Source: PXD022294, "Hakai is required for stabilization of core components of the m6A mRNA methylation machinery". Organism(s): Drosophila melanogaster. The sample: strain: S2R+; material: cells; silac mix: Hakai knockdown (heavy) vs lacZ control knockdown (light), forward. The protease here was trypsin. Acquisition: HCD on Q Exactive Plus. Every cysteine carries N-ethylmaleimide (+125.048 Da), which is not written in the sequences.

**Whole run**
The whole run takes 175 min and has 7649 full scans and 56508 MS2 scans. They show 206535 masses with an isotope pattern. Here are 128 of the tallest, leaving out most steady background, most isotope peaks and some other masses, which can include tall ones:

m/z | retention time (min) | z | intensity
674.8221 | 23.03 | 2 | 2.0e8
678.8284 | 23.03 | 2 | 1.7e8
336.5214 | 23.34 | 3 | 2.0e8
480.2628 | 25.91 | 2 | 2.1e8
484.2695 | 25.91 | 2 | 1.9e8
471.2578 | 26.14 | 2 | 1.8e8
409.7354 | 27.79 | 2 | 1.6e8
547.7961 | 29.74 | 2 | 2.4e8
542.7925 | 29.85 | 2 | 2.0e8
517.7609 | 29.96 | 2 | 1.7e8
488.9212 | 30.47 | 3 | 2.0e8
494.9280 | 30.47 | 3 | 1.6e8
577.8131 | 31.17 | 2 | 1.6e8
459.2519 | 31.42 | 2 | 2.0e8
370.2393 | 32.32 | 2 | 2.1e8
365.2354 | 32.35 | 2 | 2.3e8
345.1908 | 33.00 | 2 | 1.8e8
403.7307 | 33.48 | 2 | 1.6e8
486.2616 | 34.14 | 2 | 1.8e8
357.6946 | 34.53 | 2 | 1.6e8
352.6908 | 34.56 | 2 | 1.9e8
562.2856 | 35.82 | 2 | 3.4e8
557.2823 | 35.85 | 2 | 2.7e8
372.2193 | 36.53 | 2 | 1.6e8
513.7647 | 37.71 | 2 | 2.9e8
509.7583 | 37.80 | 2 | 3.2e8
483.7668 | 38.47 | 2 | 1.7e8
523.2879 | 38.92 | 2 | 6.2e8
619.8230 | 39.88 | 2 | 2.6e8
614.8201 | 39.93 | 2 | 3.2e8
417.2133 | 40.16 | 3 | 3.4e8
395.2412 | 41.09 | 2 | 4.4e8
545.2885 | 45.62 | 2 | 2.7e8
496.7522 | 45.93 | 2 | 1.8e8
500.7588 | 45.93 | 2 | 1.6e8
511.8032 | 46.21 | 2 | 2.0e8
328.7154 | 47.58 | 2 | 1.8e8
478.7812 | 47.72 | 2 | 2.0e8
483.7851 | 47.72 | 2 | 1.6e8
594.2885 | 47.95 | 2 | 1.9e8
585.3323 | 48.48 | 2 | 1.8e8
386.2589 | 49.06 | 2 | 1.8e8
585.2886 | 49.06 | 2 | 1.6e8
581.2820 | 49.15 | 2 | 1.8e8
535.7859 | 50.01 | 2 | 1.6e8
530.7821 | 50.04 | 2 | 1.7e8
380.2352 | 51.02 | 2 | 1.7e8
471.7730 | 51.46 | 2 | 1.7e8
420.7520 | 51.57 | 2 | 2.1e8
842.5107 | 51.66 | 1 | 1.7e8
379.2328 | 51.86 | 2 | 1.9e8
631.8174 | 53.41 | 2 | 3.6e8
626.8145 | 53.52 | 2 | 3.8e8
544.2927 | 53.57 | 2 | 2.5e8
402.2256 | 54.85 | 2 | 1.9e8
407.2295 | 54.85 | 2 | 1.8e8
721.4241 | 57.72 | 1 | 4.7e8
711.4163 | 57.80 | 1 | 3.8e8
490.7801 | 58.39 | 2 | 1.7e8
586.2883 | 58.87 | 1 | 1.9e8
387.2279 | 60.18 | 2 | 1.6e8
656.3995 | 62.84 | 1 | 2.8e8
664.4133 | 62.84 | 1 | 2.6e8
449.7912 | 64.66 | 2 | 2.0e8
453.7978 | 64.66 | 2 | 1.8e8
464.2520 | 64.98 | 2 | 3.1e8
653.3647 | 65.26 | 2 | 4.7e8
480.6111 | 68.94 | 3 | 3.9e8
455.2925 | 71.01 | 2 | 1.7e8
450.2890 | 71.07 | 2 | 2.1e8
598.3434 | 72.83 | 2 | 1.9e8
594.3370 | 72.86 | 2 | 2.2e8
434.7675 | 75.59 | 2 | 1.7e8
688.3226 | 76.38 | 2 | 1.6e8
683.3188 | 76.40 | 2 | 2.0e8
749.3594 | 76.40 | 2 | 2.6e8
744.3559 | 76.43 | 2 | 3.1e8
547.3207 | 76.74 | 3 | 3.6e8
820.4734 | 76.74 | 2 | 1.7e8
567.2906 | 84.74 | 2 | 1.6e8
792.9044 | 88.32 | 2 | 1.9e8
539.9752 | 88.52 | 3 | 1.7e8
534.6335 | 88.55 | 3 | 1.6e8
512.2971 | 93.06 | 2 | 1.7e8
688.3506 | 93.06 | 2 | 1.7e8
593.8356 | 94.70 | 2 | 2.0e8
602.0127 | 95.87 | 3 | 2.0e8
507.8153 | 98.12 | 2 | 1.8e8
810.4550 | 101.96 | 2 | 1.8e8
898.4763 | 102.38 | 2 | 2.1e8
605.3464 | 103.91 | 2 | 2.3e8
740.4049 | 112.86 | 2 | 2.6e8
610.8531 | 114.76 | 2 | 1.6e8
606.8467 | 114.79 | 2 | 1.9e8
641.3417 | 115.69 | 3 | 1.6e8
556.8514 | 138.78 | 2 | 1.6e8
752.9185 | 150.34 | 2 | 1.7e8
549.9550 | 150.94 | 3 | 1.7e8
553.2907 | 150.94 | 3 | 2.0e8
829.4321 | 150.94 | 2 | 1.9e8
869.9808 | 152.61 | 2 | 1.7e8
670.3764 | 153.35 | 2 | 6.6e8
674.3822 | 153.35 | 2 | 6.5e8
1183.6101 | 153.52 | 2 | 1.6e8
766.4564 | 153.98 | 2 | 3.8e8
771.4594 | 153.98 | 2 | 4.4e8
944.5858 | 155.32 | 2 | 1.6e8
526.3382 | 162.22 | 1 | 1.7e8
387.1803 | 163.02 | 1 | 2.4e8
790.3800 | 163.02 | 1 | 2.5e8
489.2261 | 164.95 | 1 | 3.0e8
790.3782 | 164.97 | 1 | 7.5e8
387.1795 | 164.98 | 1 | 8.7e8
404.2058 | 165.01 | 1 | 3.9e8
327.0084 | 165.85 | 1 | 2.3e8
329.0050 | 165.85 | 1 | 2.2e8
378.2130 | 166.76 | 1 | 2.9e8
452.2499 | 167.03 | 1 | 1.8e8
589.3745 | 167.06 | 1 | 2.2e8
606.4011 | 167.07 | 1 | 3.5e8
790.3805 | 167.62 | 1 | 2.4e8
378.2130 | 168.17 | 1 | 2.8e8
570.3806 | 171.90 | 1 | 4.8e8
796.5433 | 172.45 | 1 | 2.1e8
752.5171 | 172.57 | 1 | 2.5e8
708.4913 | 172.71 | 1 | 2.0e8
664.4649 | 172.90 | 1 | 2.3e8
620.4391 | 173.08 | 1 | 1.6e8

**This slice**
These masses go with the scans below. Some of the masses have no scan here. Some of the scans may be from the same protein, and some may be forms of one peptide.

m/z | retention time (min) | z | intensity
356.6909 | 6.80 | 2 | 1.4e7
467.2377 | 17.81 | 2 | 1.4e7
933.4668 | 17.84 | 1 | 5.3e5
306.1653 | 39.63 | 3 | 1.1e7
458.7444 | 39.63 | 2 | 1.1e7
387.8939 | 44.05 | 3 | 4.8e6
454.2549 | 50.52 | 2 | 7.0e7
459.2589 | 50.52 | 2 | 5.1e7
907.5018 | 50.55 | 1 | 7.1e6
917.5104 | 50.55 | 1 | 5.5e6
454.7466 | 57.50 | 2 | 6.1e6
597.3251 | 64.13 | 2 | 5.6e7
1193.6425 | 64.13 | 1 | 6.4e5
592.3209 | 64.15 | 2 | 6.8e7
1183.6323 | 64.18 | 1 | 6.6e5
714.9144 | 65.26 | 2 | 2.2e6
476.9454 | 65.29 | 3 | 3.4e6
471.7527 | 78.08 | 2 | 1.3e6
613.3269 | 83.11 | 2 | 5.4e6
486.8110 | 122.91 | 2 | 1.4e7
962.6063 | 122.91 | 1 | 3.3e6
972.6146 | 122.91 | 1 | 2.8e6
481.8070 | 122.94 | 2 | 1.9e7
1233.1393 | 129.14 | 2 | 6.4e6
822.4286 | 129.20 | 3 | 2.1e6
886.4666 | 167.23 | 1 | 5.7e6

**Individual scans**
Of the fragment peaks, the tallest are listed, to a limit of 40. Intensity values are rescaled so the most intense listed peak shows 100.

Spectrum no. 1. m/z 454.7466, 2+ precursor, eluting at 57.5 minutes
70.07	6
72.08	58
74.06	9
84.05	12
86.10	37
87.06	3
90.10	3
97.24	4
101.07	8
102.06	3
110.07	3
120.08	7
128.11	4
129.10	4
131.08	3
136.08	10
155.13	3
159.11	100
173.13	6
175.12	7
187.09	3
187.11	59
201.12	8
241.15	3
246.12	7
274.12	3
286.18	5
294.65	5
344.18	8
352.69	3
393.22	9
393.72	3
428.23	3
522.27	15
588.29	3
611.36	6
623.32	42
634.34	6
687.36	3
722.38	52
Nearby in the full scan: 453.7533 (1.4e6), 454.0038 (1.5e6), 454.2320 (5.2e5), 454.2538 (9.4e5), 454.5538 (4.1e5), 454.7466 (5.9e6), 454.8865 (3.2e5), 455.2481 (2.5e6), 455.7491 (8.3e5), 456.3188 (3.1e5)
Ion assignments: a2 at 159.11; b2 at 187.11; immonium V at 72.08; y6 at 722.38; y5 at 623.32; y4 at 522.27; immonium T at 74.06; y3 at 393.22; int(VT) at 201.12; immonium F at 120.08; y1 at 175.12; int(VT-28) at 173.13; b3 at 286.18; y6-18^2 at 352.69
Putative peptide: SVVTQ(deam)AFR, probability 99%

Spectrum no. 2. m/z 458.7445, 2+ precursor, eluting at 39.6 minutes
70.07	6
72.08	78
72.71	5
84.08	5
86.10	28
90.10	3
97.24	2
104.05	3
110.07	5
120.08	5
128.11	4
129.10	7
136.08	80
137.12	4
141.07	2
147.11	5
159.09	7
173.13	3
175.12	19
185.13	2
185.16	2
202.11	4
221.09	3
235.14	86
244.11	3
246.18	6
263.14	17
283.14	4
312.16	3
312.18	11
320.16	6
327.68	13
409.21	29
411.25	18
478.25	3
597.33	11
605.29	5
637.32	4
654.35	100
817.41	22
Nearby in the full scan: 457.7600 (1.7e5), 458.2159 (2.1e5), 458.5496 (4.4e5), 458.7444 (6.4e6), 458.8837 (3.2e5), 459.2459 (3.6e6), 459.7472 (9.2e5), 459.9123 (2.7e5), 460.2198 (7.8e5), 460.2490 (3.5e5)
Ion assignments: y5 at 654.35; a2 at 235.14; immonium Y at 136.08; immonium V at 72.08; y6^2 at 409.21; y6 at 817.41; y1 at 175.12; y3 at 411.25; b2 at 263.14; y5^2 at 327.68; y2 at 312.18; y4 at 597.33; immonium W at 159.09; b3 at 320.16; immonium H at 110.07; y5-17 at 637.32; int(YG) at 221.09; int(GW) at 244.11
Putative peptide: VYGWVHR, probability 99%

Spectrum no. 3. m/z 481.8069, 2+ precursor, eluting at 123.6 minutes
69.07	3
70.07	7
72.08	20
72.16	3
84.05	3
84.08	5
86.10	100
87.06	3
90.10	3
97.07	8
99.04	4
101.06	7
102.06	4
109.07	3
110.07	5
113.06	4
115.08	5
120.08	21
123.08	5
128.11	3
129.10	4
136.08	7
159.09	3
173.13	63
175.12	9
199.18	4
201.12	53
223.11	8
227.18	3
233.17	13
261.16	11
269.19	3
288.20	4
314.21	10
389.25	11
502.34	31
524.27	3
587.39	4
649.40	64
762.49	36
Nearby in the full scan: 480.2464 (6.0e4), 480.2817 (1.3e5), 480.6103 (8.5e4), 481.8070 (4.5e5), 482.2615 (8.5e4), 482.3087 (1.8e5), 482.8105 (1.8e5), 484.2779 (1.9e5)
Ion assignments: immonium L/I at 86.10; y5 at 649.40; a2 at 173.13; b2 at 201.12; y6 at 762.49; y4 at 502.34; immonium F at 120.08; int(IF-28) at 233.17; y3 at 389.25; int(IF) at 261.16; b3 at 314.21; y1 at 175.12; int(LI-28) at 199.18; y2 at 288.20; int(LI) at 227.18
Putative peptide: SLIFITLR, probability 99%

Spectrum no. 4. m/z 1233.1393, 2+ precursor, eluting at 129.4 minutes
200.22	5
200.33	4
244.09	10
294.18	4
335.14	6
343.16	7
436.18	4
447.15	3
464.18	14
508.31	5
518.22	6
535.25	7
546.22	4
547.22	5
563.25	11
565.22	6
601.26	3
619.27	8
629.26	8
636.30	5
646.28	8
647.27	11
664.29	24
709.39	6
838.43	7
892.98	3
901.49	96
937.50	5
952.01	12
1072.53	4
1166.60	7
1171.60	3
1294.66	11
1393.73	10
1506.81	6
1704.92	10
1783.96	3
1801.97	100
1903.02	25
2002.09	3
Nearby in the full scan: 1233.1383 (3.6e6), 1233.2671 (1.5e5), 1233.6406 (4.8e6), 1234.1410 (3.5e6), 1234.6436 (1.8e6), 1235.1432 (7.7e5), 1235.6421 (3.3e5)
Ion assignments: y17 at 1801.97; y17^2 at 901.49; y18 at 1903.02; b6 at 664.29; b4 at 464.18; y18^2 at 952.01; b5 at 563.25; b6-17 at 647.27; y12 at 1294.66; int(NE) at 244.09; y16 at 1704.92; y13 at 1393.73; b6-18 at 646.28; int(NEV) at 343.16; y8 at 838.43; a5 at 535.25; y11 at 1166.60; y7 at 709.39; y14 at 1506.81; b3 at 335.14; a6 at 636.30; y9 at 937.50; y4 at 508.31; a4 at 436.18; b5-17 at 546.22; b10 at 1072.53; y2 at 294.18; b11 at 1171.60; y17-17^2 at 892.98; y19 at 2002.09; b4-17 at 447.15; y17-18 at 1783.96
Putative peptide: GYNEVTPPTLVQTQVEGGSTLFK, probability 99%

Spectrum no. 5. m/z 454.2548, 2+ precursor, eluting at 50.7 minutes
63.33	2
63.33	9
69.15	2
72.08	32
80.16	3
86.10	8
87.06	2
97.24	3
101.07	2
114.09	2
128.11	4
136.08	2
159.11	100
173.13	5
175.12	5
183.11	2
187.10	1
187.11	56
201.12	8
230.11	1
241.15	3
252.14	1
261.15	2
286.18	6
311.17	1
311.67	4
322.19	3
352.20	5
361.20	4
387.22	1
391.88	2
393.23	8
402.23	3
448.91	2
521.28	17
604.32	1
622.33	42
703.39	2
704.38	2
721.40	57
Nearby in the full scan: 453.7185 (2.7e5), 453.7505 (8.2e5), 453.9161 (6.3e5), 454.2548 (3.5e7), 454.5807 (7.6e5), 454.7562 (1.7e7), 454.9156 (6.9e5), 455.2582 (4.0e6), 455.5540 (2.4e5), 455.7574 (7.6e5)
Against scan 1, this peptide measures about 0.98 Da lighter. The peaks in common include that scan's b2, b3, y1 and y3. Moved by the same mass: scan 1's y4 to 521.28, y5 to 622.33, y6 to 721.40.
Ion assignments: a2 at 159.11; y6 at 721.40; b2 at 187.11; y5 at 622.33; immonium V at 72.08; y4 at 521.28; int(VT) at 201.12; y3 at 393.23; b3 at 286.18; y1 at 175.12; int(VT-28) at 173.13; y6-18^2 at 352.20; y5^2 at 311.67; y6^2 at 361.20; y2 at 322.19; int(VT-18) at 183.11; y4^2 at 261.15; immonium Q at 101.07; y6-18 at 703.39; y5-18 at 604.32; b4 at 387.22; int(TQ) at 230.11
Putative peptide: SVVTQAFR, probability 99%

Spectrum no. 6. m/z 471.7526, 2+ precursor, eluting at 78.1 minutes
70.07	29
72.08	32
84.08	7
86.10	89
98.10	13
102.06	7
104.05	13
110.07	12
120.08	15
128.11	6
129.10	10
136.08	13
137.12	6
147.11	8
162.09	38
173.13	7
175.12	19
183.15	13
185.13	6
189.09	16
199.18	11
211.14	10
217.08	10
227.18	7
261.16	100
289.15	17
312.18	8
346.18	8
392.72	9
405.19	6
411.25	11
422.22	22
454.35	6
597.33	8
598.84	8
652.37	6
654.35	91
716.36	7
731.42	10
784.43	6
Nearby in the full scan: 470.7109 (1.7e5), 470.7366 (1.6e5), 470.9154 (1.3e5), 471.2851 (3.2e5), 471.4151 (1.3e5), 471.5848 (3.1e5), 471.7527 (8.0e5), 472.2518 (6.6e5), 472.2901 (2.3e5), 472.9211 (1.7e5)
Ion assignments: a2 at 261.16; y5 at 654.35; immonium V at 72.08; y1 at 175.12; b2 at 289.15; immonium Y at 136.08; a1 at 98.10; immonium H at 110.07; y3 at 411.25; y4 at 597.33; b3 at 346.18; y2 at 312.18
Putative peptide: (+26)-VYGWVHR, probability 35%; or other, probability 65%

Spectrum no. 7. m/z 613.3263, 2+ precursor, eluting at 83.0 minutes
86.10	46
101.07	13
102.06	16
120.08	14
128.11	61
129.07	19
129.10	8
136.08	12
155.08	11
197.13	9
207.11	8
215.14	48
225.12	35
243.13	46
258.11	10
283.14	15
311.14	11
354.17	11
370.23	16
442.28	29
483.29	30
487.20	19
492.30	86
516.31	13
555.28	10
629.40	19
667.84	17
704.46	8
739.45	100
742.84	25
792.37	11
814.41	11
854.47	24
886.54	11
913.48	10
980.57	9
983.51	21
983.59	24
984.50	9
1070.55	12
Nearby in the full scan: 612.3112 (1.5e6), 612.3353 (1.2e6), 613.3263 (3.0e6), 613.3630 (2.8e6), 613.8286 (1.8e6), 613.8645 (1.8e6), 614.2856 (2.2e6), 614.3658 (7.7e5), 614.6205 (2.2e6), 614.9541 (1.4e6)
Ion assignments: y7 at 739.45; a1 at 128.11; a2 at 215.14; b2 at 243.13; immonium L/I at 86.10; b2-18 at 225.12; y4 at 442.28; y8 at 854.47; y9 at 983.51; b4 at 487.20; y7^2 at 370.23; immonium E at 102.06; y10 at 1070.55; b3-18 at 354.17; int(PV) at 197.13
Putative peptide: (ac)-ISEDPSLPVAR, probability 85%; or other, probability 15%

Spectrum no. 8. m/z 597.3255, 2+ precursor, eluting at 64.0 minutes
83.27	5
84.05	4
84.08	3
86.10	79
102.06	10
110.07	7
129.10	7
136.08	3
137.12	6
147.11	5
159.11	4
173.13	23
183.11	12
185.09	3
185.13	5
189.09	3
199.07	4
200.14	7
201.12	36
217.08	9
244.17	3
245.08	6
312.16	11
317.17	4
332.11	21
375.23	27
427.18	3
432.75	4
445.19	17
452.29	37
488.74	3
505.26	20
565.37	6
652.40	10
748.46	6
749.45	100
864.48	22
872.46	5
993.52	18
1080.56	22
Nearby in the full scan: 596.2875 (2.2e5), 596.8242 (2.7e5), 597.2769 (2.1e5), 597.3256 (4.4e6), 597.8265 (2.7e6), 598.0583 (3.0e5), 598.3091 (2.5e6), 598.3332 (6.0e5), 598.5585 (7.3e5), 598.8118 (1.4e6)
Ion assignments: y7 at 749.45; immonium L/I at 86.10; y4 at 452.29; b2 at 201.12; y7^2 at 375.23; a2 at 173.13; y8 at 864.48; y10 at 1080.56; int(SED) at 332.11; y9 at 993.52; b4 at 445.19; b2-18 at 183.11; b3-18 at 312.16; immonium E at 102.06; y6 at 652.40; int(SE) at 217.08; int(ED) at 245.08; y5 at 565.37; y1 at 185.13; int(SE-18) at 199.07; immonium E-18 at 84.05; y8^2 at 432.75; int(SE-28) at 189.09; b4-18 at 427.18; int(PS) at 185.09
Putative peptide: ISEDPSLPVAR(+10), probability 99%

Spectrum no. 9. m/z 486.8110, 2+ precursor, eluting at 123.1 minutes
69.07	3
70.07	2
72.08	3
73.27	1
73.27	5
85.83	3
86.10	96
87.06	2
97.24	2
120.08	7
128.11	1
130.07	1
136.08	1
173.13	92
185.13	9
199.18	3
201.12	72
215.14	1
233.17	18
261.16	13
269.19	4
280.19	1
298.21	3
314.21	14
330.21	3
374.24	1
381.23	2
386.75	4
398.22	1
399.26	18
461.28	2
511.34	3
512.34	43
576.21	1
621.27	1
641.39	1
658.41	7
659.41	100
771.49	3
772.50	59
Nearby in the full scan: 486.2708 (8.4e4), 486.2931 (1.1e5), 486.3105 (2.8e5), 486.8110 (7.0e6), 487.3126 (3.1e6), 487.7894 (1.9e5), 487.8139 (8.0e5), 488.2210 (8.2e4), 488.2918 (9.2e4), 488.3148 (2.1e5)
Compared with scan 3, this peptide measures about 10.01 Da heavier. Shared peaks include scan 3's b2 and b3. Shifted by that mass: that scan's y1 to 185.13, y2 to 298.21, y3 to 399.26, y4 to 512.34, y5 to 659.41.
Ion assignments: y5 at 659.41; immonium L/I at 86.10; a2 at 173.13; b2 at 201.12; y6 at 772.50; y4 at 512.34; int(IF-28) at 233.17; y3 at 399.26; b3 at 314.21; int(IF) at 261.16; y1 at 185.13; immonium F at 120.08; y6^2 at 386.75; y2 at 298.21; y5^2 at 330.21; b4 at 461.28; int(IT) at 215.14; int(LIF) at 374.24
Putative peptide: SLIFITLR(+10), probability 99%

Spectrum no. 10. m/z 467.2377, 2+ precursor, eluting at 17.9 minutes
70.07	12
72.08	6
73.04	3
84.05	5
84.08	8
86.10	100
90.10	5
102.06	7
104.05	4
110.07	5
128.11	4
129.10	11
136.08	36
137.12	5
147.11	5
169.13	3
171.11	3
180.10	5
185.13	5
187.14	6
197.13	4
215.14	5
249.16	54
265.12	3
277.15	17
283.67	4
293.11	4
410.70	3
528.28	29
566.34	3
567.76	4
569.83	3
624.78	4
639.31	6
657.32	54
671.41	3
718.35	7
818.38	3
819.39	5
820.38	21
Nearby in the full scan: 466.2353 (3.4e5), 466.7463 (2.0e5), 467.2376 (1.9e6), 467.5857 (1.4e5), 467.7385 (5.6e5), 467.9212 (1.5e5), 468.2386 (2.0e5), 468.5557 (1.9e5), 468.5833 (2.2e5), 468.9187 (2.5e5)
Ion assignments: immonium L/I at 86.10; y6 at 657.32; a2 at 249.16; immonium Y at 136.08; y5 at 528.28; y7 at 820.38; b2 at 277.15; immonium E at 102.06; y6-18 at 639.31; y1 at 185.13; immonium E-18 at 84.05; int(YE) at 293.11; y7^2 at 410.70; int(YE-28) at 265.12
Putative peptide: IYEGTANR(+10), probability 98%

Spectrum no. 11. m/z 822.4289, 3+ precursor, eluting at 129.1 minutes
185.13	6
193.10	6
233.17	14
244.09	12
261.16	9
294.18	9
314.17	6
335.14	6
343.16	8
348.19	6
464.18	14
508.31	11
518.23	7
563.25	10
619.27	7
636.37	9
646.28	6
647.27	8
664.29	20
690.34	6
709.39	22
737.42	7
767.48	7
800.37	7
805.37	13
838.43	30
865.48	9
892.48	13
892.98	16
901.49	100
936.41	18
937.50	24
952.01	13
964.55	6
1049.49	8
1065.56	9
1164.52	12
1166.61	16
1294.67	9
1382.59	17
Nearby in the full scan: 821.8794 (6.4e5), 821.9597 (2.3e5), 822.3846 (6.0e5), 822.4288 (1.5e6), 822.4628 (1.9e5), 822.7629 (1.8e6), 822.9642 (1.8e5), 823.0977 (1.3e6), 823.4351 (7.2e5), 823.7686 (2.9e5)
Same neutral mass as scan 4, at another charge and at about the same time. Recurring here: scan 4's y4, y7, y8, y9, y11, y12, y17^2 and y18^2.
Ion assignments: y17^2 at 901.49; y8 at 838.43; y9 at 937.50; y7 at 709.39; b6 at 664.29; y17-17^2 at 892.98; y11 at 1166.61; b4 at 464.18; y17-18^2 at 892.48; y18^2 at 952.01; int(NE) at 244.09; y4 at 508.31; b5 at 563.25; y10 at 1065.56; y12 at 1294.67; int(PPTLVQ) at 636.37; y2 at 294.18; b6-17 at 647.27; int(NEV) at 343.16; b6-18 at 646.28; a2 at 193.10; b3 at 335.14
Putative peptide: GYNEVTPPTLVQTQVEGGSTLFK, probability 99%
Likely interfering peptide: LFSMDLMDESGEIR, charge 2, m/z 821.88; its peaks: b2 at 261.16; b3 at 348.19; y6 at 690.34; y7 at 805.37; y8 at 936.41; y9 at 1049.49; y10 at 1164.52; y12 at 1382.59

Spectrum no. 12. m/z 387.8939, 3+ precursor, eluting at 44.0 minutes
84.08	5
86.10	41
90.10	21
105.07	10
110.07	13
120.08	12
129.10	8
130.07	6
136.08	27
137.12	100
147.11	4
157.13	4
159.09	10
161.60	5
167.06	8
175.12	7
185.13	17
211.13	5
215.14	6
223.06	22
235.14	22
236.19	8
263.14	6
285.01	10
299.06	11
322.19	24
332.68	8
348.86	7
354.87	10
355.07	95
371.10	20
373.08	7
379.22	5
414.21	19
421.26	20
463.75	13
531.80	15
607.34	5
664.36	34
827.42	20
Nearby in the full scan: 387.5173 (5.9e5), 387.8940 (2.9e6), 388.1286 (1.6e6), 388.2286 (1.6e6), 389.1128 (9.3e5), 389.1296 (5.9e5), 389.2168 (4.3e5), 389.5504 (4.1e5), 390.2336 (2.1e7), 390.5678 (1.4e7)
Ion assignments: y5 at 664.36; immonium Y at 136.08; y2 at 322.19; y3 at 421.26; y6 at 827.42; y6^2 at 414.21; y1 at 185.13; y8^2 at 531.80; immonium H at 110.07; y7^2 at 463.75; immonium W at 159.09; y8^3 at 354.87; b2 at 236.19; y5^2 at 332.68; y4 at 607.34; y2^2 at 161.60; y3^2 at 211.13
Putative peptide: VK(+8)VYGWVHR(+10), probability 99%

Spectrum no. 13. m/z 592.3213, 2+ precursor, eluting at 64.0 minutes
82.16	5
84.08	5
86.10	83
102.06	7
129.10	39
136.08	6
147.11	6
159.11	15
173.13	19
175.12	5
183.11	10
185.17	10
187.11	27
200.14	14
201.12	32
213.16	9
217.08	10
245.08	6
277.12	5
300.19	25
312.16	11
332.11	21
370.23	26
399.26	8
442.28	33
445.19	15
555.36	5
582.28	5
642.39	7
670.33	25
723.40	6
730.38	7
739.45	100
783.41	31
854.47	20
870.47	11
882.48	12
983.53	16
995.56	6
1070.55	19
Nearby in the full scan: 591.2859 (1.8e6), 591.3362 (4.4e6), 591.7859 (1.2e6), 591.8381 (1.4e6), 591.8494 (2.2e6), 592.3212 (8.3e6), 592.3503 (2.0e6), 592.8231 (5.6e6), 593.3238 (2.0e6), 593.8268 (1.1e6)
Against scan 8, this peptide measures about 10.01 Da lighter. Recurring here: that scan's b2 and b4. Shifted by that mass: scan 8's y1 to 175.12, y4 to 442.28, y5 to 555.36, y6 to 642.39, y7 to 739.45.
Ion assignments: y7 at 739.45; immonium L/I at 86.10; y4 at 442.28; b2 at 201.12; y7^2 at 370.23; int(SED) at 332.11; y8 at 854.47; y10 at 1070.55; a2 at 173.13; b4 at 445.19; b3-18 at 312.16; b2-18 at 183.11; int(SE) at 217.08; immonium E at 102.06; y6 at 642.39; int(ED) at 245.08; y5 at 555.36; y1 at 175.12
Putative peptide: ISEDPSLPVAR, probability 99%

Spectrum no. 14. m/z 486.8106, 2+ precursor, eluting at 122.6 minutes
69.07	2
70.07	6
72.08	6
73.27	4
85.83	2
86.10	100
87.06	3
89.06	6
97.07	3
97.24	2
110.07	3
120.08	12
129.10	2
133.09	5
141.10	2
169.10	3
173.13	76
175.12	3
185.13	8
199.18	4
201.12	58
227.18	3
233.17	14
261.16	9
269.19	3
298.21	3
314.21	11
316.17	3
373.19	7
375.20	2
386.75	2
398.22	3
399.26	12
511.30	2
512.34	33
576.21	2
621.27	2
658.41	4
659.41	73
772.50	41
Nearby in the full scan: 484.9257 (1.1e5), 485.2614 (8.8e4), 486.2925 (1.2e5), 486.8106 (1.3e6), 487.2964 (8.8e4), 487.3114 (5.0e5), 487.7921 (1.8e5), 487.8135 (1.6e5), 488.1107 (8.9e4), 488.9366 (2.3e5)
Same precursor as scan 9 and at about the same time. Shared peaks include that scan's b3, y1, y2, y3, y4, y5, y6 and y6^2.
Ion assignments: immonium L/I at 86.10; a2 at 173.13; y5 at 659.41; b2 at 201.12; y6 at 772.50; y4 at 512.34; int(IF-28) at 233.17; y3 at 399.26; immonium F at 120.08; b3 at 314.21; int(IF) at 261.16; y1 at 185.13; int(LI-28) at 199.18; int(LI) at 227.18; y2 at 298.21; y6^2 at 386.75
Putative peptide: SLIFITLR(+10), probability 99%

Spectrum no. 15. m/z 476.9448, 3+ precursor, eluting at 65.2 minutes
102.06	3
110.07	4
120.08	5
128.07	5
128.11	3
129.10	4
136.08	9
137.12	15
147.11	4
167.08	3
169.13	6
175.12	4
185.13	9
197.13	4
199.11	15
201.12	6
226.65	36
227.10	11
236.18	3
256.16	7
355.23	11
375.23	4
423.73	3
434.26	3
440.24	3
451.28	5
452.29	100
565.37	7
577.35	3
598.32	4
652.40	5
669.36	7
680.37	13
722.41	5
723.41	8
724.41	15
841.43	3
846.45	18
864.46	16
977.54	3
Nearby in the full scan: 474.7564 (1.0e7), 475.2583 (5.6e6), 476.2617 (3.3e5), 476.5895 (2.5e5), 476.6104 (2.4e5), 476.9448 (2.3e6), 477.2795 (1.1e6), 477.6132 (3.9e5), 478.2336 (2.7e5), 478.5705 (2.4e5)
Relative to scan 8, this peptide measures about 235.18 Da heavier. The peaks in common include scan 8's y1, y4, y5, y6 and y7^2. Shifted by that mass: that scan's b4 to 680.37 (b6 here).
Ion assignments: y4 at 452.29; y4^2 at 226.65; b8-18 at 846.45; b8 at 864.46; b6 at 680.37; y3 at 355.23; y1 at 185.13; y5 at 565.37; y2 at 256.16; int(IS) at 201.12; int(PV-28) at 169.13; y6 at 652.40; int(PV) at 197.13; y7^2 at 375.23; b2 at 236.18; b9 at 977.54; b8-18^2 at 423.73; immonium E at 102.06
Putative peptide: VK(+8)ISEDPSLPVAR(+10), probability 99%

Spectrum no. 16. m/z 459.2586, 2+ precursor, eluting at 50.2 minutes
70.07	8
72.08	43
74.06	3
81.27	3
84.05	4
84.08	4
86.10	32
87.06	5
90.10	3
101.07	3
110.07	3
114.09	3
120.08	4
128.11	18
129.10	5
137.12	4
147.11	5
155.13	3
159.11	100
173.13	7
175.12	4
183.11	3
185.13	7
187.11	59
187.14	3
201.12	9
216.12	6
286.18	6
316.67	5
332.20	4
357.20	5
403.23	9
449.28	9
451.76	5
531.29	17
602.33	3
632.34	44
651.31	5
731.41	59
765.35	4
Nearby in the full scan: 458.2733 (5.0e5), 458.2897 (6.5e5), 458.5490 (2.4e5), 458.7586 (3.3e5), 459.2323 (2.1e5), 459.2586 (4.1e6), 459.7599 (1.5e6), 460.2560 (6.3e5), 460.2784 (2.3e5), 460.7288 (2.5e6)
Relative to scan 5, this peptide measures about 10.01 Da heavier. Shared peaks include that scan's b2 and b3. Shifted by that mass: that scan's y1 to 185.13, y2 to 332.20, y3 to 403.23, y4 to 531.29, y5 to 632.34.
Ion assignments: a2 at 159.11; b2 at 187.11; y6 at 731.41; y5 at 632.34; immonium V at 72.08; y4 at 531.29; int(VT) at 201.12; y3 at 403.23; y1 at 185.13; int(VT-28) at 173.13; b3 at 286.18; y6-18^2 at 357.20; y5^2 at 316.67; y2 at 332.20; immonium Q-17 at 84.05; immonium F at 120.08; immonium Q at 101.07; immonium T at 74.06; int(VT-18) at 183.11
Putative peptide: SVVTQAFR(+10), probability 99%

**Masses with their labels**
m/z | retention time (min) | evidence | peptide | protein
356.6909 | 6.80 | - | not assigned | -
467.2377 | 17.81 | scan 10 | IYEGTANR(+10) | AsnRS
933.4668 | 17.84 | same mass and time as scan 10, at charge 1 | IYEGTANR(+10) | AsnRS
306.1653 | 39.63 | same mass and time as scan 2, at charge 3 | VYGWVHR | AsnRS
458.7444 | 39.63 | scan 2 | VYGWVHR | AsnRS
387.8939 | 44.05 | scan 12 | VK(+8)VYGWVHR(+10) | AsnRS
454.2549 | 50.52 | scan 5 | SVVTQAFR | AsnRS
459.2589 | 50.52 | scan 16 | SVVTQAFR(+10) | AsnRS
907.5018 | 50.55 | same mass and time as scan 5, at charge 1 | SVVTQAFR | AsnRS
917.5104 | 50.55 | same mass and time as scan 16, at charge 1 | SVVTQAFR(+10) | AsnRS
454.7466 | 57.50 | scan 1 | SVVTQ(deam)AFR | AsnRS
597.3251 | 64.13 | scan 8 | ISEDPSLPVAR(+10) | AsnRS
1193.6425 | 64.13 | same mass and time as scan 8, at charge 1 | ISEDPSLPVAR(+10) | AsnRS
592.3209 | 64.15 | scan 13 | ISEDPSLPVAR | AsnRS
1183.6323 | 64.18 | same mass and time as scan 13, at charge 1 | ISEDPSLPVAR | AsnRS
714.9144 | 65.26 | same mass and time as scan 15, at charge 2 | VK(+8)ISEDPSLPVAR(+10) | AsnRS
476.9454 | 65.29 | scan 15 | VK(+8)ISEDPSLPVAR(+10) | AsnRS
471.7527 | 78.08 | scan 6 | (+26)-VYGWVHR (only a guess) | AsnRS, if the peptide is right
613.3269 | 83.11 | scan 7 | (ac)-ISEDPSLPVAR | AsnRS
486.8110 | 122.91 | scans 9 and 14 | SLIFITLR(+10) | AsnRS
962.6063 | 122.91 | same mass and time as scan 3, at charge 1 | SLIFITLR | AsnRS
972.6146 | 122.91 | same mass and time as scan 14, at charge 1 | SLIFITLR(+10) | AsnRS
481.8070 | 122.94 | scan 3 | SLIFITLR | AsnRS
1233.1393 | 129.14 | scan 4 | GYNEVTPPTLVQTQVEGGSTLFK | AsnRS
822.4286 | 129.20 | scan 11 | GYNEVTPPTLVQTQVEGGSTLFK | AsnRS
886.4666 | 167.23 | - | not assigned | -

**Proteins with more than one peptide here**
- Scans 1, 2, 3, 4, 5, 7, 8, 9, 10, 11, 12, 13, 14, 15 and 16: 8 peptides of Asparagine--tRNA ligase, cytoplasmic (AsnRS, Q9V434). These scans cover residues 111-123, 127-134, 138-146, 153-160, 260-267 and 274-296 of its 558 residues. Scan 6 may belong here too.